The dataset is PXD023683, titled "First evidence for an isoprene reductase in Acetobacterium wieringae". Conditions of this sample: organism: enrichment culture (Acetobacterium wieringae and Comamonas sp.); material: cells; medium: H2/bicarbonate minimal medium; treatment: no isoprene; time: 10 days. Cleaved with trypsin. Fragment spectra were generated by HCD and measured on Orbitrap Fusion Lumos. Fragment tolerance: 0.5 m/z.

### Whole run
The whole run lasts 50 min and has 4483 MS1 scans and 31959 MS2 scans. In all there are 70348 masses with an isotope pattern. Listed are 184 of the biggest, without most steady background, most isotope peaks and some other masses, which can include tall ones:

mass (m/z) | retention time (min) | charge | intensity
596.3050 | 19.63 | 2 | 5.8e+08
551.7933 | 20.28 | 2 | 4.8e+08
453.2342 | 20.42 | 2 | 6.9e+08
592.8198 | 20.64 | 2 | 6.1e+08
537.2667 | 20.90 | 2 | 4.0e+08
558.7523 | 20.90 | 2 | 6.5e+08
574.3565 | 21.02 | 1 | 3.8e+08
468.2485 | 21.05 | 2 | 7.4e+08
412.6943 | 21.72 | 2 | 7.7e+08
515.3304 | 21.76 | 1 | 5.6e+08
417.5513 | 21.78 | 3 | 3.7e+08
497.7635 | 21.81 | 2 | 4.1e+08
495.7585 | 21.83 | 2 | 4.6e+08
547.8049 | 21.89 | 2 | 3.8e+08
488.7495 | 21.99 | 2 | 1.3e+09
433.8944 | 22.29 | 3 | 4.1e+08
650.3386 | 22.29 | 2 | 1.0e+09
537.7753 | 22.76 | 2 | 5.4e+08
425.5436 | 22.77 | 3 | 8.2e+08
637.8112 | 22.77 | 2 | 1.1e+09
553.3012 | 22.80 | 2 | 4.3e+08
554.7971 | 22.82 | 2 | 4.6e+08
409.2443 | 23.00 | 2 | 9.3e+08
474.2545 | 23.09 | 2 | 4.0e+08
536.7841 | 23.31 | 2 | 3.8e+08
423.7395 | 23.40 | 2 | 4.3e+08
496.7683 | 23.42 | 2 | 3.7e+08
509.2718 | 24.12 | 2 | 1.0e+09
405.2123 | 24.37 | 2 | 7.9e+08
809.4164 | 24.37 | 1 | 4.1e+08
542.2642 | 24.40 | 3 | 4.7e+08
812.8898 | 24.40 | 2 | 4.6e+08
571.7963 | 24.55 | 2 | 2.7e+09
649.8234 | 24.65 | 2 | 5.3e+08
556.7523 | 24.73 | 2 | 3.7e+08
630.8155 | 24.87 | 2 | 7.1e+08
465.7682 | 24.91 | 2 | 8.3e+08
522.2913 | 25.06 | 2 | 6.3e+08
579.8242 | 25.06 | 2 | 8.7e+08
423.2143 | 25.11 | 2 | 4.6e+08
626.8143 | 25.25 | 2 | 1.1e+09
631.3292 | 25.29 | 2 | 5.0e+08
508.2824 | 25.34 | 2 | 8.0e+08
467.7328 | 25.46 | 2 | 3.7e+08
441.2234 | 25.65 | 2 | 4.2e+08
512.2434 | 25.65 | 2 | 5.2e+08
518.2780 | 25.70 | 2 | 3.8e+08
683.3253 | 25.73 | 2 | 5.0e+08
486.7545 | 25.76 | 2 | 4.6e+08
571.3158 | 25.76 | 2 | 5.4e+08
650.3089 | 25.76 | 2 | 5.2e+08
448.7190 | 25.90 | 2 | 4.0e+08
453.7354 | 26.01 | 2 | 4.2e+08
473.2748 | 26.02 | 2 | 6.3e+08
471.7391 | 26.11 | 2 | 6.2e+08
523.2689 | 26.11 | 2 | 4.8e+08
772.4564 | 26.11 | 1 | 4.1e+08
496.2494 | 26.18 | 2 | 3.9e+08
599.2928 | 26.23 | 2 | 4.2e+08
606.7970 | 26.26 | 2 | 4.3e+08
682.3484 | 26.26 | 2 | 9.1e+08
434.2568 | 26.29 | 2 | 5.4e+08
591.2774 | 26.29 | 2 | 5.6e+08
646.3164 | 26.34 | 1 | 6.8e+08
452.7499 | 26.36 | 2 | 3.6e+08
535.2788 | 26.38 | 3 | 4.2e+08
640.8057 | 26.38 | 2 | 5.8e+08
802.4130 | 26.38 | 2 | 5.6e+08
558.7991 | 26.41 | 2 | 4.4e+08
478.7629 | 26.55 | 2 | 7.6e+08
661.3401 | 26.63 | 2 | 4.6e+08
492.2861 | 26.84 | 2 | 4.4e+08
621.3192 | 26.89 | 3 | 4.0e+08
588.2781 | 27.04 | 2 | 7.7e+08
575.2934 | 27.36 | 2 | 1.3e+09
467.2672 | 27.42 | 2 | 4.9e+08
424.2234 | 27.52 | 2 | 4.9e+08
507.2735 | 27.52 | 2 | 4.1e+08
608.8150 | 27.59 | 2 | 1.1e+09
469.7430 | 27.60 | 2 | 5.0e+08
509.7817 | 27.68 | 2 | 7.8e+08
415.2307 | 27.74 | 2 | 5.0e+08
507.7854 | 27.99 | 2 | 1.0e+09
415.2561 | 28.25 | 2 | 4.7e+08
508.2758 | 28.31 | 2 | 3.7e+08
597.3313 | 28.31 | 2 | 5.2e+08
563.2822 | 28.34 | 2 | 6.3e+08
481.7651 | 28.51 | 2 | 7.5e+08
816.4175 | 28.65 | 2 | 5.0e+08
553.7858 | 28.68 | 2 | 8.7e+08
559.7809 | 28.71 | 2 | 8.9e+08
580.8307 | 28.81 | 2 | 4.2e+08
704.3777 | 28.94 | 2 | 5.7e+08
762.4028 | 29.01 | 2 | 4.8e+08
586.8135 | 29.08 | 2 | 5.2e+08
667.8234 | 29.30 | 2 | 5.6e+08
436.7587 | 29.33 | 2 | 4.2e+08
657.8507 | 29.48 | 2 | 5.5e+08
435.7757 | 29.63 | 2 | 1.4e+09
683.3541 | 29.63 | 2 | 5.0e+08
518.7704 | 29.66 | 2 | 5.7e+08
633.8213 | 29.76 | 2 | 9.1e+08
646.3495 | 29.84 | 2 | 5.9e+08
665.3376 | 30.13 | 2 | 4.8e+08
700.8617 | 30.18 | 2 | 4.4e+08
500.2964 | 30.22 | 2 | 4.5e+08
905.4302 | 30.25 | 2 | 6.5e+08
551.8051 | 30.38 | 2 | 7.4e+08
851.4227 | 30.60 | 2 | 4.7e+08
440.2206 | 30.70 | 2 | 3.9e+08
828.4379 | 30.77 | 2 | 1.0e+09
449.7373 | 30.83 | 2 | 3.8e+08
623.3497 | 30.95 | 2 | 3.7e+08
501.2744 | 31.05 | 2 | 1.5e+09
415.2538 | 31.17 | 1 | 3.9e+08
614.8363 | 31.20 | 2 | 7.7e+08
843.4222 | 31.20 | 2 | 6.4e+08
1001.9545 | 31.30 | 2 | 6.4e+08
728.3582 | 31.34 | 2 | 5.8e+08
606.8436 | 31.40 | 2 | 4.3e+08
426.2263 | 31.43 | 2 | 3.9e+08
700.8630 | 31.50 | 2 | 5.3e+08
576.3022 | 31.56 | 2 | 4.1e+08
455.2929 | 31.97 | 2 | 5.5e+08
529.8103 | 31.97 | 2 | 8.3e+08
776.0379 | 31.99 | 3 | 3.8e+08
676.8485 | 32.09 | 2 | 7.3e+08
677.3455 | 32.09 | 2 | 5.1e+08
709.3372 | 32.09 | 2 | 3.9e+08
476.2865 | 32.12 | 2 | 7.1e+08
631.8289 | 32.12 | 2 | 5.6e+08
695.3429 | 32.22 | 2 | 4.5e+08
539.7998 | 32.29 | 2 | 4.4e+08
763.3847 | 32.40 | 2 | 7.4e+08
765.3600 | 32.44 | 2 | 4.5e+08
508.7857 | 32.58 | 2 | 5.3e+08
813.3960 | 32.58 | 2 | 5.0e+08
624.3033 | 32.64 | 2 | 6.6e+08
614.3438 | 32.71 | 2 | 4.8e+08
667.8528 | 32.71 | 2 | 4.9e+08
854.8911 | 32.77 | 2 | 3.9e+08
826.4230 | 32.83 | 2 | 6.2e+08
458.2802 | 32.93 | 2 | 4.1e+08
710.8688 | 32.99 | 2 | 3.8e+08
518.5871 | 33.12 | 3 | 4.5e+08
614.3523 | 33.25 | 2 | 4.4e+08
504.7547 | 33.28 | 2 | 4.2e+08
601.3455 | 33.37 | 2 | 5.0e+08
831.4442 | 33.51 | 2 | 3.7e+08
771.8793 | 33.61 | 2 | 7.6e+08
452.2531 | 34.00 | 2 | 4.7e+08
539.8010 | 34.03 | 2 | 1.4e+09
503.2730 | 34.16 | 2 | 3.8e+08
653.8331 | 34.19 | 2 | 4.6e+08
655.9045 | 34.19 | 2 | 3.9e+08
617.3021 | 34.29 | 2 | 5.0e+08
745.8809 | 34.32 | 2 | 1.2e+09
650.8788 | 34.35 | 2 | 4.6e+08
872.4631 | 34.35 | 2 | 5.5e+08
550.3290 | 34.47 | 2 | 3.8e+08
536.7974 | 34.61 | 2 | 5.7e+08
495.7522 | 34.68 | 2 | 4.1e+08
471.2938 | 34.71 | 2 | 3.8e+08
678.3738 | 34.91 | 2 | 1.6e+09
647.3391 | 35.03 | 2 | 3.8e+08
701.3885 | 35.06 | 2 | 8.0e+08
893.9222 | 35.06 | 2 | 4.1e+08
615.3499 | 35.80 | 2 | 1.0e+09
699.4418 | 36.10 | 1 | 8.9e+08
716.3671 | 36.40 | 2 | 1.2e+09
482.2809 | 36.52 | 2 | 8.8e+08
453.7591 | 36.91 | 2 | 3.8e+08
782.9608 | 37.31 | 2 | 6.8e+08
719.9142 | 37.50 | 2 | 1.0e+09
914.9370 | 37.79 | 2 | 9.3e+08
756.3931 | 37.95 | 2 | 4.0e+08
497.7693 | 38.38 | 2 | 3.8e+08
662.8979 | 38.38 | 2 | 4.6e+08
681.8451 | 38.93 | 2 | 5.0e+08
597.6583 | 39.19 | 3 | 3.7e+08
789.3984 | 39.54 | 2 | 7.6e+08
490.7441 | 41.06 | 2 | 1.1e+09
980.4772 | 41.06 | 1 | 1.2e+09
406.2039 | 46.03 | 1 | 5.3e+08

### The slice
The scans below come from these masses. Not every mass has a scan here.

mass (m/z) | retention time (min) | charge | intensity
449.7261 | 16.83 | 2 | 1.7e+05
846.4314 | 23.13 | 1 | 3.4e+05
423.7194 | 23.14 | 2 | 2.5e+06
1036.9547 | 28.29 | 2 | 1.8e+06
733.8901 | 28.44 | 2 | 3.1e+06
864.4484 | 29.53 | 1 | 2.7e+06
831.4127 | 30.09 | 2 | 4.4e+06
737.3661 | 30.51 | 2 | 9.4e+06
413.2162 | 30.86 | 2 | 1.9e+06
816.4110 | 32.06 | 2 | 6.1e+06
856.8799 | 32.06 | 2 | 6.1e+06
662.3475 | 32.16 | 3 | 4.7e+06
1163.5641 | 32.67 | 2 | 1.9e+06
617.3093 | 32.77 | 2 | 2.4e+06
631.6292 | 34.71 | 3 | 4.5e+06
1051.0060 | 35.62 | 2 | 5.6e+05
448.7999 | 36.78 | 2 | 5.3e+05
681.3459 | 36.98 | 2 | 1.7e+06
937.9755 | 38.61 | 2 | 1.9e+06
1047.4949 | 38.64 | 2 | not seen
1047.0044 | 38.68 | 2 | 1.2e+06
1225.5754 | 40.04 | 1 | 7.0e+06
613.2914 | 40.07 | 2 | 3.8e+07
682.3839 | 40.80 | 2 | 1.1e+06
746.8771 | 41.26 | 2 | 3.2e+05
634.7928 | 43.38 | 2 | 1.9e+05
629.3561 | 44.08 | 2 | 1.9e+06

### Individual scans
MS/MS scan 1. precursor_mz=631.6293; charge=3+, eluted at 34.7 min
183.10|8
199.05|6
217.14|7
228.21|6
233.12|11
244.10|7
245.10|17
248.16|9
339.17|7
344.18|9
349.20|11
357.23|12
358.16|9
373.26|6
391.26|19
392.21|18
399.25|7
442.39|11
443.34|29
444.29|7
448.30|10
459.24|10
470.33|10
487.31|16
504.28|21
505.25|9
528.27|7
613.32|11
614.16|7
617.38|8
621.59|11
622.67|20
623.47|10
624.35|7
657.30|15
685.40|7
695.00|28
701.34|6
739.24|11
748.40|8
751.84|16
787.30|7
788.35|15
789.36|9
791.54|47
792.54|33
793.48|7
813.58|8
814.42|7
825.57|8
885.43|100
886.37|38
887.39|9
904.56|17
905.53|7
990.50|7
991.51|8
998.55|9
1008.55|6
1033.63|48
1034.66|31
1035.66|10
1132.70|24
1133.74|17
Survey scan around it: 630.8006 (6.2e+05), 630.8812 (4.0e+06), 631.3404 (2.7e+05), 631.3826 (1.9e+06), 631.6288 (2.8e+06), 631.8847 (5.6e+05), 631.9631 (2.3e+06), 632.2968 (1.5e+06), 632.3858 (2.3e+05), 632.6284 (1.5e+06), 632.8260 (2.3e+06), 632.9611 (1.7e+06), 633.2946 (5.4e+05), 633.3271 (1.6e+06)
Peak identities:
399.25,y3 +HDK
528.27,y4 +E
657.30,y5 +E
788.35,y6 +M
885.43,y7 +P
443.34,y7^2
998.55,y8 +I
621.59,y10^2 +DK
695.00,y11^2 +F
751.84,y12^2 +I
245.10,b2 +ED
448.30,b7^2
1008.55,b8 +I
244.10,y2-H2O
487.31,b4-H2O
990.50,b8-H2O
991.51,b8-NH3
217.14,a2
789.36,y6 iso1
886.37,y7 iso1
Ranked matches:
1. EDFIFDKIPMEEHDK (0.99)

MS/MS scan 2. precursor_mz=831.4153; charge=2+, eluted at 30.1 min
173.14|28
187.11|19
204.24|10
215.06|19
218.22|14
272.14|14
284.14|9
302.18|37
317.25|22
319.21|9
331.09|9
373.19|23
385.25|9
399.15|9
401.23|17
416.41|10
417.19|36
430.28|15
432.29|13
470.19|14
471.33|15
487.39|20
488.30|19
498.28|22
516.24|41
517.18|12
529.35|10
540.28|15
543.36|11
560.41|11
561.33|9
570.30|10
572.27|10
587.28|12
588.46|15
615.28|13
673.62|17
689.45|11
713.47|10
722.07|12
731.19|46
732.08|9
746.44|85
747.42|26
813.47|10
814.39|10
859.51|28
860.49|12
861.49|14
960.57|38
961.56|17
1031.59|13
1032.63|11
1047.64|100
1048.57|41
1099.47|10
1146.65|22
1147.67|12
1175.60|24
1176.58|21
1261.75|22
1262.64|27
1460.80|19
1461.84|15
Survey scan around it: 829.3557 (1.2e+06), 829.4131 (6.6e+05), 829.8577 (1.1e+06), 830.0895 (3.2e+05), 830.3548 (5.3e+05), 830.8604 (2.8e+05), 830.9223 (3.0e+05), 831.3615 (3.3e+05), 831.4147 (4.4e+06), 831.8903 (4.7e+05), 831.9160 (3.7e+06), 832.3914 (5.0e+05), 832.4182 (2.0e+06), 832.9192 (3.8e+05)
Peak identities:
218.22,y2 +AK
317.25,y3 +V
416.41,y4 +V
487.39,y5 +A
689.45,y7 +SD
746.44,y8 +G
859.51,y9 +I
430.28,y9^2
960.57,y10 +T
1047.64,y11 +S
1146.65,y12 +V
1261.75,y13 +D
215.06,b2 +VD
272.14,b3 +G
401.23,b4 +E
516.24,b5 +D
615.28,b6 +V
1175.60,b12
498.28,b5-H2O
187.11,a2
373.19,a4
587.28,a6
517.18,b5 iso1
747.42,y8 iso1
860.49,y9 iso1
961.56,y10 iso1
1048.57,y11 iso1
1147.67,y12 iso1
1176.58,b12 iso1
Ranked matches:
1. VDGEDVSTIGSDAVVAK (0.99)

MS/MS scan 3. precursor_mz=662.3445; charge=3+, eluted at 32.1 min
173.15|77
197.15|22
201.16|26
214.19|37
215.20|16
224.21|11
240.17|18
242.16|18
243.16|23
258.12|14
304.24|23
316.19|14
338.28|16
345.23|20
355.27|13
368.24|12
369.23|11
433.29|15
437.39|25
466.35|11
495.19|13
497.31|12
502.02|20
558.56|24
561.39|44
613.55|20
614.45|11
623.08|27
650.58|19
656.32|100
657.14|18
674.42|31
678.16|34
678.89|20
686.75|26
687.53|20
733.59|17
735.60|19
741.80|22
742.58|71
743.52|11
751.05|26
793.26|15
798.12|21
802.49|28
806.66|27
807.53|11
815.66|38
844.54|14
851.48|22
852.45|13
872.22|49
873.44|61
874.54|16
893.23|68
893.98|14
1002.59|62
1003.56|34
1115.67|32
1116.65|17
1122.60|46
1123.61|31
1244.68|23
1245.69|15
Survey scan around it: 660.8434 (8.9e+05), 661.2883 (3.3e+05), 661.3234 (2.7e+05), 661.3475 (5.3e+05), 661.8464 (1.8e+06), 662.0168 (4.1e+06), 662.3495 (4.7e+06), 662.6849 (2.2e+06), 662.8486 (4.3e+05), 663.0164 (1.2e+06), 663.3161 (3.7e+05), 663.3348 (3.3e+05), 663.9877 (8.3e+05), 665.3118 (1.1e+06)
Peak identities:
304.24,y2 +ER
433.29,y3 +E
561.39,y4 +K
674.42,y5 +I
802.49,y6 +Q
873.44,y7 +A
437.39,y7^2
1002.59,y8 +E
502.02,y8^2
1115.67,y9 +I
558.56,y9^2
1244.68,y10 +E
623.08,y10^2
872.22,y14^2
242.16,b2 +QL
355.27,b3 +L
742.58,y12-H2O^2
224.21,b2-H2O
466.35,b4-H2O
214.19,a2
874.54,y7 iso1
1003.56,y8 iso1
1116.65,y9 iso1
1245.69,y10 iso1
Ranked matches:
1. QLLEQ[Deamidated]QEIEAQIKEER (0.65)
2. QLLEQQ[Deamidated]EIEAQIKEER (0.25)
Too few site-determining ions to place the modification firmly.

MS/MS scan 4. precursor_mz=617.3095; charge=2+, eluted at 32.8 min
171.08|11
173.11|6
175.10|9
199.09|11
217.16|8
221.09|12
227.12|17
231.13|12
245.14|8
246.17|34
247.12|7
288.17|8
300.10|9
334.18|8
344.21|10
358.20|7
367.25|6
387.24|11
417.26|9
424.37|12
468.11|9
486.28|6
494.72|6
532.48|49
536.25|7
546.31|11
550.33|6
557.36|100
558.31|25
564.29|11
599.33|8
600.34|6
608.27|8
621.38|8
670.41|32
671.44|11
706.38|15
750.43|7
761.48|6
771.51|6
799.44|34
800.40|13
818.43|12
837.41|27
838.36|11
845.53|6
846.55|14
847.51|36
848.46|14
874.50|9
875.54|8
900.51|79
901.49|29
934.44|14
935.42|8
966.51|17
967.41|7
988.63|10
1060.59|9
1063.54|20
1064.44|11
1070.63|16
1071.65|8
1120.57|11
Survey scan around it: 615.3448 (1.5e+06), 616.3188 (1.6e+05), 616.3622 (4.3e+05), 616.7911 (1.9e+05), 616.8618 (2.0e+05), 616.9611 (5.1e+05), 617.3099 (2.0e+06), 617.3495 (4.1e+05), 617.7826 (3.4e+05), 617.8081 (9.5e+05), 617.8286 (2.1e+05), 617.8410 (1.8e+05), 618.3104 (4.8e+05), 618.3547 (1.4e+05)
Peak identities:
175.10,y1 +R
550.33,y4 +FID
621.38,y5 +A
750.43,y6 +E
847.51,y7 +P
424.37,y7^2
934.44,y8 +S
468.11,y8^2
1063.54,y9 +E
532.48,y9^2
1120.57,y10 +G
171.08,b2 +LG
300.10,b3 +E
387.24,b4 +S
608.27,parent-H2O^2
848.46,y7 iso1
935.42,y8 iso1
1064.44,y9 iso1
Ranked matches:
1. LGESPEAFIDR (0.99)

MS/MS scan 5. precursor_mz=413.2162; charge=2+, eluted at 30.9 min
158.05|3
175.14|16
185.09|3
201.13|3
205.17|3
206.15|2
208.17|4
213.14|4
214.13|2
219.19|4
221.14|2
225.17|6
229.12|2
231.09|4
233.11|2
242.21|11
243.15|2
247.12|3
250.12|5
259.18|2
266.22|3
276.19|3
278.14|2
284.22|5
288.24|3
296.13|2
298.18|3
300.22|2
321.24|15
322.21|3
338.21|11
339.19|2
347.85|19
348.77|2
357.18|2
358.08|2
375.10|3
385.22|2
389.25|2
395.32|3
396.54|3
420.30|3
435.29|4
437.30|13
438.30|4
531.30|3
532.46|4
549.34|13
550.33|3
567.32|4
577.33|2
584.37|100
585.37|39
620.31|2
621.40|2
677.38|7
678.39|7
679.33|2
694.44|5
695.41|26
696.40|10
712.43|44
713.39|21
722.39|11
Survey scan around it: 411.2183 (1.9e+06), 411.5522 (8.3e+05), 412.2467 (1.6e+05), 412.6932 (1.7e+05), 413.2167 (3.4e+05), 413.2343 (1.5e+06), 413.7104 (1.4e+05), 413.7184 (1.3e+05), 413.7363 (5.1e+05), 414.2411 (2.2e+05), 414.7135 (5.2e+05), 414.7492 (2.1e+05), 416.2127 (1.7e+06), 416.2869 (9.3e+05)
Peak identities:
175.14,y1 +R
322.21,y2 +F
437.30,y3 +D
584.37,y4 +F
321.24,y5^2 +G
712.43,y6 +A
242.21,b3 +LAG
389.25,b4 +F
420.30,y3-NH3
567.32,y4-NH3
694.44,y6-H2O
695.41,y6-NH3
347.85,y6-H2O^2
438.30,y3 iso1
585.37,y4 iso1
696.40,y6-NH3 iso1
713.39,y6 iso1
Ranked matches:
1. LAGFDFR (0.99)

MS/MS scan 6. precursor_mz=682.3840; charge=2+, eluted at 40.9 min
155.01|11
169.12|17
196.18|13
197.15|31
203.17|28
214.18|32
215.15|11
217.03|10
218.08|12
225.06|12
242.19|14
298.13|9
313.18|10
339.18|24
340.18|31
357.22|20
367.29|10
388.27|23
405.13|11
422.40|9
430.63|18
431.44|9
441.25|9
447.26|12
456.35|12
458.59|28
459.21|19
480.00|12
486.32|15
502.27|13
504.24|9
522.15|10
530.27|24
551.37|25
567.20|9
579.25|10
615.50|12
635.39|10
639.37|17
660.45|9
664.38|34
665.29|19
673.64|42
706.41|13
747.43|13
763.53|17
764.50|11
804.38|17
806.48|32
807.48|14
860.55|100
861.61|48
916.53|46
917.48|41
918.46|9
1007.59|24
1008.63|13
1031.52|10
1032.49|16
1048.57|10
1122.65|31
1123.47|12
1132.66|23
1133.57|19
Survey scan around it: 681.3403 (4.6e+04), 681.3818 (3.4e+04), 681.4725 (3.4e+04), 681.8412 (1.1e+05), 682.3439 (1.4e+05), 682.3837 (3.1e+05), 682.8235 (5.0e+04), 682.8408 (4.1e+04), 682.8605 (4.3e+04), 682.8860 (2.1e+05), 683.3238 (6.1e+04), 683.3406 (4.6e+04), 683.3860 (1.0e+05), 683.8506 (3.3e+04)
Peak identities:
218.08,y2 +AK
388.27,y4 +GI
551.37,y5 +Y
664.38,y6 +L
763.53,y7 +V
860.55,y8 +P
1007.59,y9 +F
1122.65,y10 +D
242.19,b2 +QL
357.22,b3 +D
504.24,b4 +F
313.18,y3-H2O
225.06,b2-NH3
339.18,b3-H2O
340.18,b3-NH3
486.32,b4-H2O
214.18,a2
673.64,parent-H2O^2
665.29,y6 iso1
764.50,y7 iso1
861.61,y8 iso1
1008.63,y9 iso1
1123.47,y10 iso1
Ranked matches:
1. QLDFPVLYGIAK (0.99)

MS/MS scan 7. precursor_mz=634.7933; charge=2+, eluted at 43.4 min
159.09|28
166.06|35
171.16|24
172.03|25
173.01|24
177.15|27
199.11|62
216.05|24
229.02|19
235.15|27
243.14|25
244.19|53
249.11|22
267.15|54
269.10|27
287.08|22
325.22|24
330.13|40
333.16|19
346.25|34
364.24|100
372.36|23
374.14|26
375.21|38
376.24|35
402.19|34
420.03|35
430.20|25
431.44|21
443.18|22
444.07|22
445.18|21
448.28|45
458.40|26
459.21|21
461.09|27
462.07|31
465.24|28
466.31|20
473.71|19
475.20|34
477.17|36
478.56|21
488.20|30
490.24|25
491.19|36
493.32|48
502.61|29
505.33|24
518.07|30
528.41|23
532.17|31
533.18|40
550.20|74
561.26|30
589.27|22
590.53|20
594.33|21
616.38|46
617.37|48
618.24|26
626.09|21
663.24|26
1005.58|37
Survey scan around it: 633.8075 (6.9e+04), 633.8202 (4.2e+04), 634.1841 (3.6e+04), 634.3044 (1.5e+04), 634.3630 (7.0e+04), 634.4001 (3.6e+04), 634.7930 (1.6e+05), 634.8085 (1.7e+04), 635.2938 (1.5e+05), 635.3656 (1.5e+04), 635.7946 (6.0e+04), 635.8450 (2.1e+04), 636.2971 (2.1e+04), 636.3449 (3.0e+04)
Peak identities:
166.06,y1 +F
267.15,y2 +T
364.24,y3 +P
493.32,y4 +E
159.09,b1 +[Carbamyl]-D
216.05,b2 +G
330.13,b3 +N
550.20,b5 +YG
663.24,b6 +L
249.11,y2-H2O
475.20,b4-H2O
532.17,b5-H2O
533.18,b5-NH3
465.24,a4
626.09,parent-H2O^2
Ranked matches:
1. [Carbamyl]-DGNYGLIEPTF (0.90)

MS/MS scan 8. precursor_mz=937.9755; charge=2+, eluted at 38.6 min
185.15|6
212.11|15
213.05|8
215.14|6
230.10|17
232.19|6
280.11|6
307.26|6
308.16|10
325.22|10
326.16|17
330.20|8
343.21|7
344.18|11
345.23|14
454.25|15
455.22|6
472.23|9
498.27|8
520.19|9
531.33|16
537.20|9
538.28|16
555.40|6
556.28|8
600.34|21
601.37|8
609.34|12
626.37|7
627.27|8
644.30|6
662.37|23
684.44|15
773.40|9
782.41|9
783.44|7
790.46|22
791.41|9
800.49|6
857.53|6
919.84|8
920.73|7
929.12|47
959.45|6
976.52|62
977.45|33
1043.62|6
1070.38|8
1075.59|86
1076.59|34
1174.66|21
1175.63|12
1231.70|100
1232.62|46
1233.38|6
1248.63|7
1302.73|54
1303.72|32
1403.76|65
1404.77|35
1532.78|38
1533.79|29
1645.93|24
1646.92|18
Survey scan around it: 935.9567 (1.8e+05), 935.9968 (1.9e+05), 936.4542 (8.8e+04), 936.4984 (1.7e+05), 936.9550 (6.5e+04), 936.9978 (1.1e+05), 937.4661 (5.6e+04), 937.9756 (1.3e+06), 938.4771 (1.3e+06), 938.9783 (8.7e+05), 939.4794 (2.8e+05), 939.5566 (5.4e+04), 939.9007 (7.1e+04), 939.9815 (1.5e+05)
Peak identities:
232.19,y2 +GR
345.23,y3 +L
531.33,y5 +GE
662.37,y6 +M
790.46,y7 +Q
976.52,y8 +W
1075.59,y9 +V
538.28,y9^2
1174.66,y10 +V
1231.70,y11 +G
1302.73,y12 +A
1403.76,y13 +T
1532.78,y14 +E
1645.93,y15 +L
230.10,b2 +QT
343.21,b3 +L
472.23,b4 +E
800.49,b8
215.14,y2-NH3
773.40,y7-NH3
959.45,y8-NH3
212.11,b2-H2O
325.22,b3-H2O
326.16,b3-NH3
454.25,b4-H2O
555.40,b5-H2O
556.28,b5-NH3
626.37,b6-H2O
627.27,b6-NH3
684.44,b7-NH3
782.41,b8-H2O
929.12,parent-H2O^2
791.41,y7 iso1
977.45,y8 iso1
1076.59,y9 iso1
1175.63,y10 iso1
1232.62,y11 iso1
1303.72,y12 iso1
1404.77,y13 iso1
1533.79,y14 iso1
1646.92,y15 iso1
Ranked matches:
1. QTLETAGVVWQMGELGR (0.99)

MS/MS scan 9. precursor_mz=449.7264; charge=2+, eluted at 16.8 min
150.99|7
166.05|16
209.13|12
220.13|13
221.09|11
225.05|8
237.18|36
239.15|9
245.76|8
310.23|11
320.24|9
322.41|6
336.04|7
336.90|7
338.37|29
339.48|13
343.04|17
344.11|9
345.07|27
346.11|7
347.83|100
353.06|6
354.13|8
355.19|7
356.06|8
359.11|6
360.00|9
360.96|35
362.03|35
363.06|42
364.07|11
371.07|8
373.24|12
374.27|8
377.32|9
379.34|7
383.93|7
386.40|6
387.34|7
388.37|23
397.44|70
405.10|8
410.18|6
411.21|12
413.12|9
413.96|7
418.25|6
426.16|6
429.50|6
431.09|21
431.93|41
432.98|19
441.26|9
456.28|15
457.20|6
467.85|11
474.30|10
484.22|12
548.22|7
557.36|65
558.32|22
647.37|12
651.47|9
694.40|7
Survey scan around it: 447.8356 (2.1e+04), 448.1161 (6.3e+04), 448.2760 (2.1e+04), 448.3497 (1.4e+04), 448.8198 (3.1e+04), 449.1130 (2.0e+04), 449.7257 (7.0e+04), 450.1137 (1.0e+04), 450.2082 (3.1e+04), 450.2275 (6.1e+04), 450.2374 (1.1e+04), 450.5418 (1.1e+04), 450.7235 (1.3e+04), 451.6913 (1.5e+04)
Peak identities: -
Ranked matches: unidentified

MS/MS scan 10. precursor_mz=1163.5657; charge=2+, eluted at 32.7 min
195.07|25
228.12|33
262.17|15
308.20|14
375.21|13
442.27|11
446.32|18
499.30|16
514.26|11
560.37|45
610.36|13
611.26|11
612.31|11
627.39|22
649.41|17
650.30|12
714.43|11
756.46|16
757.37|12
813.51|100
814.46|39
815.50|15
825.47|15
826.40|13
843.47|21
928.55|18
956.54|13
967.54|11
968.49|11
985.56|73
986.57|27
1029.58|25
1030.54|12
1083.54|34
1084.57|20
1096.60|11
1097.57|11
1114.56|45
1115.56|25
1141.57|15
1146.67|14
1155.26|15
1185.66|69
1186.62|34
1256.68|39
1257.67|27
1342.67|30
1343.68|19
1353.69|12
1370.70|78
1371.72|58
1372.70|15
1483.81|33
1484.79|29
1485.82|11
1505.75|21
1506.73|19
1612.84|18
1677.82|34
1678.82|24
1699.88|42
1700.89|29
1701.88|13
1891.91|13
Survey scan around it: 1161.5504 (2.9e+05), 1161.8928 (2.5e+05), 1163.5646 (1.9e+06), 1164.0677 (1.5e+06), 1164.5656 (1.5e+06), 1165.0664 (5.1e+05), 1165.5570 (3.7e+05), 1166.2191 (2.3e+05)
Peak identities:
262.17,y2 +DK
375.21,y3 +L
446.32,y4 +A
560.37,y5 +N
756.46,y7 +PV
813.51,y8 +G
928.55,y9 +D
985.56,y10 +G
1114.56,y11 +E
1185.66,y12 +A
1256.68,y13 +A
1370.70,y14 +N
1483.81,y15 +I
1612.84,y16 +E
1699.88,y17 +S
228.12,b2 +IN
442.27,b4 +VD
499.30,b5 +G
627.39,b6 +Q
714.43,b7 +S
843.47,b8 +E
956.54,b9 +I
1141.57,b11 +NA
967.54,y10-H2O
968.49,y10-NH3
1096.60,y11-H2O
1353.69,y14-NH3
610.36,b6-NH3
825.47,b8-H2O
814.46,y8 iso1
986.57,y10 iso1
1115.56,y11 iso1
1186.62,y12 iso1
1257.67,y13 iso1
1371.72,y14 iso1
1484.79,y15 iso1
1700.89,y17 iso1
Ranked matches:
1. INVDGQSEINAAEGDGPVNALDK (0.99)

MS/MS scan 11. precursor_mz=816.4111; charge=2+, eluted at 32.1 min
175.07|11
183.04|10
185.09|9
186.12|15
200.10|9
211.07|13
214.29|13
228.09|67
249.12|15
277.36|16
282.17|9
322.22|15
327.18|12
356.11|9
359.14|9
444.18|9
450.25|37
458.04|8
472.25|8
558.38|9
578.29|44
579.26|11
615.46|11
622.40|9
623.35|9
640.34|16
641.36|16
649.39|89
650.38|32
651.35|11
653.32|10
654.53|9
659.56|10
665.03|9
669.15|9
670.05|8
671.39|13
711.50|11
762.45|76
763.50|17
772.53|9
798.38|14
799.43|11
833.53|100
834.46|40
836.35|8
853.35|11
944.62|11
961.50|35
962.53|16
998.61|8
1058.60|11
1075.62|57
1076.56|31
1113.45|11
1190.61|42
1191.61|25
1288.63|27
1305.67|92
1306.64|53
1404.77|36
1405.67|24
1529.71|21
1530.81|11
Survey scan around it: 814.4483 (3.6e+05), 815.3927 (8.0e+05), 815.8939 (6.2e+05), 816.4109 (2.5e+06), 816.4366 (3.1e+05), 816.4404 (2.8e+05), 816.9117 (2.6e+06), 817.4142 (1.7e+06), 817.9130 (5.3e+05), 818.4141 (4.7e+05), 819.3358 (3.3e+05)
Peak identities:
175.07,y1 +R
322.22,y2 +F
450.25,y3 +Q
578.29,y4 +Q
649.39,y5 +A
762.45,y6 +L
833.53,y7 +A
961.50,y8 +Q
1075.62,y9 +N
1190.61,y10 +D
1305.67,y11 +D
1404.77,y12 +V
228.09,b2 +IN
327.18,b3 +V
671.39,b6 +DDN
799.43,b7 +Q
944.62,y8-NH3
1058.60,y9-NH3
1288.63,y11-NH3
211.07,b2-NH3
653.32,b6-H2O
853.35,b8-NH3
200.10,a2
579.26,y4 iso1
650.38,y5 iso1
763.50,y6 iso1
834.46,y7 iso1
962.53,y8 iso1
1076.56,y9 iso1
1191.61,y10 iso1
1306.64,y11 iso1
1405.67,y12 iso1
Ranked matches:
1. INVDDNQALAQQFR (0.99)

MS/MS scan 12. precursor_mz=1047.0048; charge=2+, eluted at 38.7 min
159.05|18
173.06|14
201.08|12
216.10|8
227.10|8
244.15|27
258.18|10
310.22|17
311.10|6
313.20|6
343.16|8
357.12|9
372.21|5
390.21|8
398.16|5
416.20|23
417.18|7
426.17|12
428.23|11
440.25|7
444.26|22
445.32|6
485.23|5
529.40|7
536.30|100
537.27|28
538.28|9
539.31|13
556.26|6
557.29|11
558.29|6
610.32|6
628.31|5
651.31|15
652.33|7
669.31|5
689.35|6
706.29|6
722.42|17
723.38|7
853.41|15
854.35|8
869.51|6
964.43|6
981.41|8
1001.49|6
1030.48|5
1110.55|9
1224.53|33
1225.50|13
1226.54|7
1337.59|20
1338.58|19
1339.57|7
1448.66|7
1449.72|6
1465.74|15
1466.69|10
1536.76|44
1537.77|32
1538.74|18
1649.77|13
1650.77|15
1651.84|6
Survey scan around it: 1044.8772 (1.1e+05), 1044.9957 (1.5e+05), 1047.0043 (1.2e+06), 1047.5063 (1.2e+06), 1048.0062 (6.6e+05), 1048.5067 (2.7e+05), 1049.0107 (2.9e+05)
Peak identities:
310.22,y2 +YK
536.30,y4 +PE
651.31,y5 +D
722.42,y6 +A
853.41,y7 +M
981.41,y8 +Q
1110.55,y9 +E
1224.53,y10 +N
1337.59,y11 +L
669.31,y11^2
1465.74,y12 +Q
1536.76,y13 +A
1649.77,y14 +I
201.08,b2 +TV
258.18,b3 +G
444.26,b4 +W
557.29,b5 +I
628.31,b6 +A
869.51,b8 +QL
964.43,y8-NH3
1448.66,y12-NH3
426.17,b4-H2O
539.31,b5-H2O
610.32,b6-H2O
173.06,a2
416.20,a4
529.40,a5
159.05,imm(W)
445.32,b4 iso1
537.27,y4 iso1
652.33,y5 iso1
723.38,y6 iso1
854.35,y7 iso1
1225.50,y10 iso1
1338.58,y11 iso1
1449.72,y12-NH3 iso1
1466.69,y12 iso1
1537.77,y13 iso1
1650.77,y14 iso1
Ranked matches:
1. TVGWIAQLNEQMADPEYK (0.99)

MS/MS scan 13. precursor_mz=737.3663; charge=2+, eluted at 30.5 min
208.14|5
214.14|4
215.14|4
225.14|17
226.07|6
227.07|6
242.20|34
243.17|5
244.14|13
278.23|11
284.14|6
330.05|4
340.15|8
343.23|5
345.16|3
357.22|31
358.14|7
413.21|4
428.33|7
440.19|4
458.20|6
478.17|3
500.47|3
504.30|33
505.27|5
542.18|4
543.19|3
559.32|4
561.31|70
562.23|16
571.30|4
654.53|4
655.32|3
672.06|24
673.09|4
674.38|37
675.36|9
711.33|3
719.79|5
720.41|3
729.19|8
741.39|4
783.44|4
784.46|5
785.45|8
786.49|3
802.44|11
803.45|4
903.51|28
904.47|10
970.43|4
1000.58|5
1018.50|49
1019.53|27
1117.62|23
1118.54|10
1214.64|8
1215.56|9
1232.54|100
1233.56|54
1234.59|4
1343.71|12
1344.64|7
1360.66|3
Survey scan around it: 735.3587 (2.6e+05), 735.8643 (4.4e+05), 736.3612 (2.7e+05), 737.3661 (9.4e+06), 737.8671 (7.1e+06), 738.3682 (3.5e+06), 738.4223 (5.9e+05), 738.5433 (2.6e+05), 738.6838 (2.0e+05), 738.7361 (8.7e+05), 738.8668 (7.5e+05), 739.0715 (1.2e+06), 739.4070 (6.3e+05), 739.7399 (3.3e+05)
Peak identities:
278.23,y2 +MK
504.30,y4 +PE
561.31,y5 +G
674.38,y6 +L
802.44,y7 +Q
903.51,y8 +T
1018.50,y9 +D
1117.62,y10 +V
559.32,y10^2
1232.54,y11 +D
1360.66,y12 +Q
242.20,b2 +LQ
357.22,b3 +D
571.30,b5 +VD
970.43,b9
784.46,y7-H2O
785.45,y7-NH3
1000.58,y9-H2O
1214.64,y11-H2O
1215.56,y11-NH3
1343.71,y12-NH3
672.06,y12-H2O^2
225.14,b2-NH3
340.15,b3-NH3
783.44,b7-NH3
214.14,a2
428.33,a4
358.14,b3 iso1
505.27,y4 iso1
562.23,y5 iso1
675.36,y6 iso1
786.49,y7-NH3 iso1
803.45,y7 iso1
904.47,y8 iso1
1019.53,y9 iso1
1118.54,y10 iso1
1233.56,y11 iso1
1344.64,y12-NH3 iso1
Ranked matches:
1. LQDVDTQLGPEMK (0.99)

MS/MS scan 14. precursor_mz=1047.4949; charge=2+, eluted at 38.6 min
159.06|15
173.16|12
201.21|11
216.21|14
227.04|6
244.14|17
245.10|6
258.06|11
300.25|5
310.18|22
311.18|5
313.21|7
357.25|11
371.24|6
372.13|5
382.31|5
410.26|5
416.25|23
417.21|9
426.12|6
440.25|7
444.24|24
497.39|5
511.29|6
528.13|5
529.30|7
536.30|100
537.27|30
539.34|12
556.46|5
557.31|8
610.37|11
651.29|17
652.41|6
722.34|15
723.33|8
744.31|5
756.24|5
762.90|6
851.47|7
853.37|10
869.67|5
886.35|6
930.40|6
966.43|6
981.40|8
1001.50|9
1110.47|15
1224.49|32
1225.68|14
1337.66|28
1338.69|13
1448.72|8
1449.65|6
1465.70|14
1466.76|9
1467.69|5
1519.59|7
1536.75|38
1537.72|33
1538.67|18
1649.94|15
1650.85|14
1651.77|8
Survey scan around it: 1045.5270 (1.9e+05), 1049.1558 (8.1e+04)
Compared with scan 12, this peptide measures about 0.98 Da heavier. Recurring here: scan 12's b8, y2, y4, y5, y6, y7, y8 and y9.
Peak identities:
310.18,y2 +YK
536.30,y4 +PE
651.29,y5 +D
722.34,y6 +A
853.37,y7 +M
981.40,y8 +Q
1110.47,y9 +E
1537.72,y13
201.21,b2 +TV
258.06,b3 +G
444.24,b4 +W
557.31,b5 +I
869.67,b8 +AQL
1448.72,y12-H2O
1519.59,y13-H2O
426.12,b4-H2O
539.34,b5-H2O
610.37,b6-H2O
851.47,b8-H2O
966.43,b9-H2O
173.16,a2
416.25,a4
529.30,a5
159.06,imm(W)
537.27,y4 iso1
652.41,y5 iso1
723.33,y6 iso1
1538.67,y13 iso1
Ranked matches:
1. TVGWIAQLN[Deamidated]EQMADPEYK (0.98)

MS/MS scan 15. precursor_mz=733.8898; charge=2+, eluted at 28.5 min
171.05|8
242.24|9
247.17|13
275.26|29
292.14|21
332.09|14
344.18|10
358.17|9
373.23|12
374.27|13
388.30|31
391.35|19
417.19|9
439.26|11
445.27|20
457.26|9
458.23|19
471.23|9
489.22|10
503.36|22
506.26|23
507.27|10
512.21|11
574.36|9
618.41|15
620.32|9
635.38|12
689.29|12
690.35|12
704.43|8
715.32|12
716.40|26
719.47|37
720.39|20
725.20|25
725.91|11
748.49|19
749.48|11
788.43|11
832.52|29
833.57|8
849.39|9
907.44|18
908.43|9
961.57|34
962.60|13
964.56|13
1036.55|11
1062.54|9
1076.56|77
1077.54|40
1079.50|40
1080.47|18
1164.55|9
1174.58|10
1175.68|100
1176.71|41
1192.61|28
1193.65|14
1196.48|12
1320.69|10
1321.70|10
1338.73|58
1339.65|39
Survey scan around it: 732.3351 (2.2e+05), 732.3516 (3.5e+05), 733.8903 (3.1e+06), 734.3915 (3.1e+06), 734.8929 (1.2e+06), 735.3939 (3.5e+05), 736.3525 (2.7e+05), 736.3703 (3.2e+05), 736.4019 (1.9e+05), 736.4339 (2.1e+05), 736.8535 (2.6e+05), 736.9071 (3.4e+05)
Peak identities:
275.26,y2 +KK
388.30,y3 +L
503.36,y4 +D
618.41,y5 +D
719.47,y6 +T
832.52,y7 +I
961.57,y8 +E
1076.56,y9 +D
1175.68,y10 +V
1338.73,y11 +Y
292.14,b2 +KY
391.35,b3 +V
506.26,b4 +D
635.38,b5 +E
748.49,b6 +I
849.39,b7 +T
964.56,b8 +D
1079.50,b9 +D
1192.61,b10 +L
1320.69,b11 +K
1321.70,y11-NH3
373.23,b3-H2O
374.27,b3-NH3
489.22,b4-NH3
1062.54,b9-NH3
1174.58,b10-H2O
725.20,parent-H2O^2
720.39,y6 iso1
749.48,b6 iso1
833.57,y7 iso1
962.60,y8 iso1
1077.54,y9 iso1
1080.47,b9 iso1
1176.71,y10 iso1
1193.65,b10 iso1
1339.65,y11 iso1
Ranked matches:
1. KYVDEITDDLKK (0.99)

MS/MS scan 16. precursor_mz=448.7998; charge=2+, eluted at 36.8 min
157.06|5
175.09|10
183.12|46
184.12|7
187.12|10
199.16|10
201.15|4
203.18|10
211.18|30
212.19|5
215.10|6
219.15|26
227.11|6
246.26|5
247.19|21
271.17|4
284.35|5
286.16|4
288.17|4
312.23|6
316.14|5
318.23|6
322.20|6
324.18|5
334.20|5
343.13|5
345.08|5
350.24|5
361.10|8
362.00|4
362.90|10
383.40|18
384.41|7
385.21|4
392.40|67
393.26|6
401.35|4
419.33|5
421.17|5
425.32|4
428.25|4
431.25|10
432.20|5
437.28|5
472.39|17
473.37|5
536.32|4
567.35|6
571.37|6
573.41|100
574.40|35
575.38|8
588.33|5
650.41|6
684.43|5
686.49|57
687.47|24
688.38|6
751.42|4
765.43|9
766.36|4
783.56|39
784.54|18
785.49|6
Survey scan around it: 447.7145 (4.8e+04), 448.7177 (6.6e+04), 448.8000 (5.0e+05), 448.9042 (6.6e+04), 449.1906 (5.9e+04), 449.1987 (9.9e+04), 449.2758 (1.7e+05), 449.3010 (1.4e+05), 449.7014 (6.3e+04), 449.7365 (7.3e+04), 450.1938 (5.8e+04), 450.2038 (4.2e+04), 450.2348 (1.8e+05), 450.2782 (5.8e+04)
Peak identities:
175.09,y1 +R
288.17,y2 +I
401.35,y3 +L
472.39,y4 +A
573.41,y5 +T
686.49,y6 +I
783.56,y7 +P
392.40,y7^2
211.18,b2 +LP
324.18,b3 +I
425.32,b4 +T
271.17,y2-NH3
183.12,a2
383.40,y3-H2O or y7-H2O^2
473.37,y4 iso1
574.40,y5 iso1
687.47,y6 iso1
784.54,y7 iso1
Ranked matches:
1. LPITALIR (0.99)

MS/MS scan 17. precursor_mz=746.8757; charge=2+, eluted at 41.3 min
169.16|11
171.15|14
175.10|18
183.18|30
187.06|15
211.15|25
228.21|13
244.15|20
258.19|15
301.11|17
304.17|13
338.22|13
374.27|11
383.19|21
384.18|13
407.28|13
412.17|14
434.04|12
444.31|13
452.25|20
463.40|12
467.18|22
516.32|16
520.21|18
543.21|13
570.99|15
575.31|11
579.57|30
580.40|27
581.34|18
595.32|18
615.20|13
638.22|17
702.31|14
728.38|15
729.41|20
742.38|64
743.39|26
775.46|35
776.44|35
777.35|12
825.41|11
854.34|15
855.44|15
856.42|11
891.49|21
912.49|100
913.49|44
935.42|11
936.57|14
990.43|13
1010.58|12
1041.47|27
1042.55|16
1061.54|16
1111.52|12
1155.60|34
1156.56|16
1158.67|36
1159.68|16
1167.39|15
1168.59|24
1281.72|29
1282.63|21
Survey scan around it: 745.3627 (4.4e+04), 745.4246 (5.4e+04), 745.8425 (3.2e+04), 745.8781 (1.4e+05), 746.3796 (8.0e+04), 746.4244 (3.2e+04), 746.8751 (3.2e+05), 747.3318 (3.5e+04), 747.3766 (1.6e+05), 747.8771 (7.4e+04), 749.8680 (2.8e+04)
Peak identities:
175.10,y1 +R
304.17,y2 +E
467.18,y3 +Y
595.32,y4 +Q
742.38,y5 +F
855.44,y6 +L
912.49,y7 +G
1041.47,y8 +E
1155.60,y9 +N
338.22,b3 +[Gln->pyro-Glu]-QLI
452.25,b4 +N
581.34,b5 +E
638.22,b6 +G
743.39,y5 iso1
913.49,y7 iso1
1042.55,y8 iso1
1156.56,y9 iso1
Ranked matches:
1. [Gln->pyro-Glu]-QLINEGLFQYER (0.99)

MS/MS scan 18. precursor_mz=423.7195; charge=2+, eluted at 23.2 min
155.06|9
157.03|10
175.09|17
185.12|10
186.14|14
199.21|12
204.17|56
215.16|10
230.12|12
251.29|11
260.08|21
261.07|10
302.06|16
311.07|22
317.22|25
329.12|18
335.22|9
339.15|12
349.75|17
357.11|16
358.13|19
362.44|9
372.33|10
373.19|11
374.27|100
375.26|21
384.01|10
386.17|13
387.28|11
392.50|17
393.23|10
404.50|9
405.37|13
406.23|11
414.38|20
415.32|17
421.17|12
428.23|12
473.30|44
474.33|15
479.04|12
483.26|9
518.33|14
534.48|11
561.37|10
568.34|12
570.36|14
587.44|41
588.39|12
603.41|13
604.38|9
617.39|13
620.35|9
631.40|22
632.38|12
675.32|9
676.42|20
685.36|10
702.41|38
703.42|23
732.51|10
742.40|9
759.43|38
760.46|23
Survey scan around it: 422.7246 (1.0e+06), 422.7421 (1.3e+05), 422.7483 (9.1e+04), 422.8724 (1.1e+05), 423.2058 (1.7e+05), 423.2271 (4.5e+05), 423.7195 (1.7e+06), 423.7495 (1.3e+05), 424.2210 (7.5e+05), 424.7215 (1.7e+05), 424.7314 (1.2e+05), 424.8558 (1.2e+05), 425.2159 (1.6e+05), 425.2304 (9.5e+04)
Peak identities:
204.17,y2 +GK
317.22,y3 +L
374.27,y4 +G
473.30,y5 +V
587.44,y6 +N
702.41,y7 +D
759.43,y8 +G
260.08,b3 +SGD
186.14,y2-H2O
570.36,y6-NH3
685.36,y7-NH3
742.40,y8-NH3
357.11,b4-NH3
375.26,y4 iso1
474.33,y5 iso1
588.39,y6 iso1
760.46,y8 iso1
Ranked matches:
1. SGDNVGLGK (0.99)

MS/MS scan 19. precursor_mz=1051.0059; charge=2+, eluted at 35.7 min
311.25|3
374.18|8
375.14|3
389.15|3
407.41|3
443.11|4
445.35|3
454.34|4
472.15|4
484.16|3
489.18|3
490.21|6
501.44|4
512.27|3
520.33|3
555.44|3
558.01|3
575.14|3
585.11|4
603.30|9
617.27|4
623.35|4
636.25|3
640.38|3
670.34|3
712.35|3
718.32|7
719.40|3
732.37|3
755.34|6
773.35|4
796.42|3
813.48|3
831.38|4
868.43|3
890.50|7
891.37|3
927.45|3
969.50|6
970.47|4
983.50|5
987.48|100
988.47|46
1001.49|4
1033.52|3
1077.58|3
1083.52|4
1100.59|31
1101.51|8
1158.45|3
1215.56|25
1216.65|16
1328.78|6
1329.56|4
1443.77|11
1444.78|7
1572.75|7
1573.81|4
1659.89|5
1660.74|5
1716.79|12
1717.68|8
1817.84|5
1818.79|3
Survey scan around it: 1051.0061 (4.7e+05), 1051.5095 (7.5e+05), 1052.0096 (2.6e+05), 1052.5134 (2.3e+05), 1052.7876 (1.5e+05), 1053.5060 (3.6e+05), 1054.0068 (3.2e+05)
Peak identities:
374.18,y3 +QAR
489.18,y4 +D
603.30,y5 +N
732.37,y6 +E
890.50,y8 +GT
987.48,y9 +P
1100.59,y10 +L
1215.56,y11 +D
1328.78,y12 +L
1443.77,y13 +D
1572.75,y14 +E
1659.89,y15 +S
1716.79,y16 +G
1817.84,y17 +T
773.35,b8
1001.49,b10 +LD
472.15,y4-NH3
969.50,y9-H2O
1083.52,y10-NH3
512.27,b6-NH3
640.38,b7-H2O
755.34,b8-H2O
868.43,b9-H2O
983.50,b10-H2O
501.44,a6
375.14,y3 iso1
891.37,y8 iso1
988.47,y9 iso1
1101.51,y10 iso1
1216.65,y11 iso1
1444.78,y13 iso1
1573.81,y14 iso1
1660.74,y15 iso1
1717.68,y16 iso1
1818.79,y17 iso1
Ranked matches:
1. GLLTGSEDLDLPGTENDQAR (0.99)

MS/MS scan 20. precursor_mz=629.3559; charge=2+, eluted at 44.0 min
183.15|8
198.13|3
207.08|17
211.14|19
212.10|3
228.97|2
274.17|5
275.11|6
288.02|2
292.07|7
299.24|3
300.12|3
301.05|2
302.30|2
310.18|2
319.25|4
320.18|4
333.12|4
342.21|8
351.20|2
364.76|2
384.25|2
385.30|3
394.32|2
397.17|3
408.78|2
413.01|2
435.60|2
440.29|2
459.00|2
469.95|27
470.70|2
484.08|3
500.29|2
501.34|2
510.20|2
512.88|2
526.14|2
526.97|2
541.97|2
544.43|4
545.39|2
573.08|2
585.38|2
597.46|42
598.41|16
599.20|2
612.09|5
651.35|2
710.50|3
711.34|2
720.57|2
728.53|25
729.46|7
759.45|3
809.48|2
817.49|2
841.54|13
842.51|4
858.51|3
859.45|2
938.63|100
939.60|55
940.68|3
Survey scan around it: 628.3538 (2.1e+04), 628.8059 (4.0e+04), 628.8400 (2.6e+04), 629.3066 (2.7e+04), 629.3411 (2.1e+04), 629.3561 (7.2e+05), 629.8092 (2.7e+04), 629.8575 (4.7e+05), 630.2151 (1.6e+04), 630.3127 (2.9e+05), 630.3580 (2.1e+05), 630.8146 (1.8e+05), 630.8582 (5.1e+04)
Peak identities: -
Ranked matches: no reliable match

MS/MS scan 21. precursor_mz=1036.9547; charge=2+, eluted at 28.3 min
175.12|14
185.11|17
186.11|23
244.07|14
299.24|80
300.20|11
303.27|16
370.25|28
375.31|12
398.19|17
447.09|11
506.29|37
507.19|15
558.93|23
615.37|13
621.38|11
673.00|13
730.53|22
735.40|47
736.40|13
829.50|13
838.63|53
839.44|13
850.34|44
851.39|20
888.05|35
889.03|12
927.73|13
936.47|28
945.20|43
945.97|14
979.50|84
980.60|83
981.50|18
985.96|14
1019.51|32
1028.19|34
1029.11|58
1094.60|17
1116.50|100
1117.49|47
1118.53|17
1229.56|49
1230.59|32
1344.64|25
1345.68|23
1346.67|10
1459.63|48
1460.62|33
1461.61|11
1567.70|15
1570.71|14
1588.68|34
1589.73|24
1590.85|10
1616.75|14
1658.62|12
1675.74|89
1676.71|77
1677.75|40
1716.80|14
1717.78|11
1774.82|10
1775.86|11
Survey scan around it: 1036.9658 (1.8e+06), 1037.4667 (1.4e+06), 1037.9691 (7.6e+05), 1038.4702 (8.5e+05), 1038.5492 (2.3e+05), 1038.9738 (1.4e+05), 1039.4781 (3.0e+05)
Peak identities:
175.12,y1 +R
303.27,y2 +K
979.50,y7
1716.80,y13
244.07,b2 +NE
1094.60,b9
1028.19,parent-H2O^2
1717.78,y13 iso1
Ranked matches:
1. NELTDEDYNNFYHDKR (0.90)

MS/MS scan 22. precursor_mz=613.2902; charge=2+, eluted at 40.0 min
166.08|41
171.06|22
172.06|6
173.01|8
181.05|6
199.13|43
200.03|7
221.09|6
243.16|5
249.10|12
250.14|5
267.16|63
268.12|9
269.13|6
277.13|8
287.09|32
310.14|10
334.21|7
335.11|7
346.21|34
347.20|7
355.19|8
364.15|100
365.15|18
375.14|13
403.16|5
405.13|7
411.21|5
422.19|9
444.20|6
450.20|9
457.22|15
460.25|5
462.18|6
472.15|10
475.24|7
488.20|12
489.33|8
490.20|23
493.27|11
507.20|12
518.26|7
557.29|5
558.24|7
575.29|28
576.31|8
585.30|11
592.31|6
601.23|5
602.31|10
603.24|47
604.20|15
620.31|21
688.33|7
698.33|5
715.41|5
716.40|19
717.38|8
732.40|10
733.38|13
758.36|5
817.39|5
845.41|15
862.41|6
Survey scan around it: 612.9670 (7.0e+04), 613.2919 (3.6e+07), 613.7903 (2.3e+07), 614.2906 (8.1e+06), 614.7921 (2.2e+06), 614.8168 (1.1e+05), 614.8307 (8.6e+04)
Relative to scan 7, this peptide measures about 43.01 Da lighter. Shared peaks include that scan's y1, y2, y3 and y4. Moved by the same mass: that scan's b2 to 173.01, b3 to 287.09, b5 to 507.20, b6 to 620.31.
Peak identities:
166.08,y1 +F
267.16,y2 +T
364.15,y3 +P
493.27,y4 +E
173.01,b2 +DG
287.09,b3 +N
450.20,b4 +Y
507.20,b5 +G
620.31,b6 +L
733.38,b7 +I
862.41,b8 +E
249.10,y2-H2O
346.21,y3-H2O
475.24,y4-H2O
758.36,y7-H2O
490.20,b5-NH3
602.31,b6-H2O
603.24,b6-NH3
715.41,b7-H2O
716.40,b7-NH3
845.41,b8-NH3
422.19,a4
592.31,a6
365.15,y3 iso1
717.38,b7-NH3 iso1
Ranked matches:
1. DGNYGLIEPTF (0.99)

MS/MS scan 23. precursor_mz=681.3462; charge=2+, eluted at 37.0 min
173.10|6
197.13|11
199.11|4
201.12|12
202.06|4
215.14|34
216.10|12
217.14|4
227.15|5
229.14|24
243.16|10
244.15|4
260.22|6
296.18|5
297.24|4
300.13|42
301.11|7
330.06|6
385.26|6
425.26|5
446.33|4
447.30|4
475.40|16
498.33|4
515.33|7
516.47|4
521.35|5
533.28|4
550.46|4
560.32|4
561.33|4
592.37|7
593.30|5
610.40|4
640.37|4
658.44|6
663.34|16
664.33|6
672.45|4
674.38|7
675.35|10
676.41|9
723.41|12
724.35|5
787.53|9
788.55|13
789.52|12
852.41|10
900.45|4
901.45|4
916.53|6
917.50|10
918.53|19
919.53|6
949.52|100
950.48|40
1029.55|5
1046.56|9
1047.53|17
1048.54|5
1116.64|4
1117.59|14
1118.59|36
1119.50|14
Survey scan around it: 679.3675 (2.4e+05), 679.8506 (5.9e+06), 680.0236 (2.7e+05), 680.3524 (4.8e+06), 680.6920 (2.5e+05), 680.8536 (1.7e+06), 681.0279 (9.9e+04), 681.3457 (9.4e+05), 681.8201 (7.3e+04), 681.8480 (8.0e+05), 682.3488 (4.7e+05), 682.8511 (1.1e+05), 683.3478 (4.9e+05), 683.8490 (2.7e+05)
Peak identities:
521.35,y4
592.37,y5 +A
723.41,y6 +M
852.41,y7 +E
949.52,y8 +P
475.40,y8^2
229.14,b2 +LD
300.13,b3 +A
1116.64,y10-NH3
201.12,a2
385.26,a4
672.45,parent-H2O^2
724.35,y6 iso1
950.48,y8 iso1
Ranked matches:
1. LDALPEMAAQFR (0.99)

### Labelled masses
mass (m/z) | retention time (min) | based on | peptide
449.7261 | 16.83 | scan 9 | no label
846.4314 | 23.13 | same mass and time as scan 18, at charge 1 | SGDNVGLGK
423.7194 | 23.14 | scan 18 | SGDNVGLGK
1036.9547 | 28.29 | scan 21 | NELTDEDYNNFYHDKR
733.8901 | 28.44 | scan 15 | KYVDEITDDLKK
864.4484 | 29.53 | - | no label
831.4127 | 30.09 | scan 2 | VDGEDVSTIGSDAVVAK
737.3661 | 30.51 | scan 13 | LQDVDTQLGPEMK
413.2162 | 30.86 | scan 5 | LAGFDFR
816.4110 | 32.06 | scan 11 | INVDDNQALAQQFR
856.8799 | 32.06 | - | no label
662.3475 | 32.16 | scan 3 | QLLEQ[Deamidated]QEIEAQIKEER (site uncertain)
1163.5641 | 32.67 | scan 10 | INVDGQSEINAAEGDGPVNALDK
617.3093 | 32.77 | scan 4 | LGESPEAFIDR
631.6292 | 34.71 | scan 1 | EDFIFDKIPMEEHDK
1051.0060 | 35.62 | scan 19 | GLLTGSEDLDLPGTENDQAR
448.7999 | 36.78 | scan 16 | LPITALIR
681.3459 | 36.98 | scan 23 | LDALPEMAAQFR
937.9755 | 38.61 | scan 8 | QTLETAGVVWQMGELGR
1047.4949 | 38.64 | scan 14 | TVGWIAQLN[Deamidated]EQMADPEYK
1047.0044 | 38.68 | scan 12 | TVGWIAQLNEQMADPEYK
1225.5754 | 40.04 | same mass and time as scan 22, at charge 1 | DGNYGLIEPTF
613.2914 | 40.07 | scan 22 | DGNYGLIEPTF
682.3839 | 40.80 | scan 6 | QLDFPVLYGIAK
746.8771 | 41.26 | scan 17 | [Gln->pyro-Glu]-QLINEGLFQYER
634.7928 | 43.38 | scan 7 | [Carbamyl]-DGNYGLIEPTF
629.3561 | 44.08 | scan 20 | no label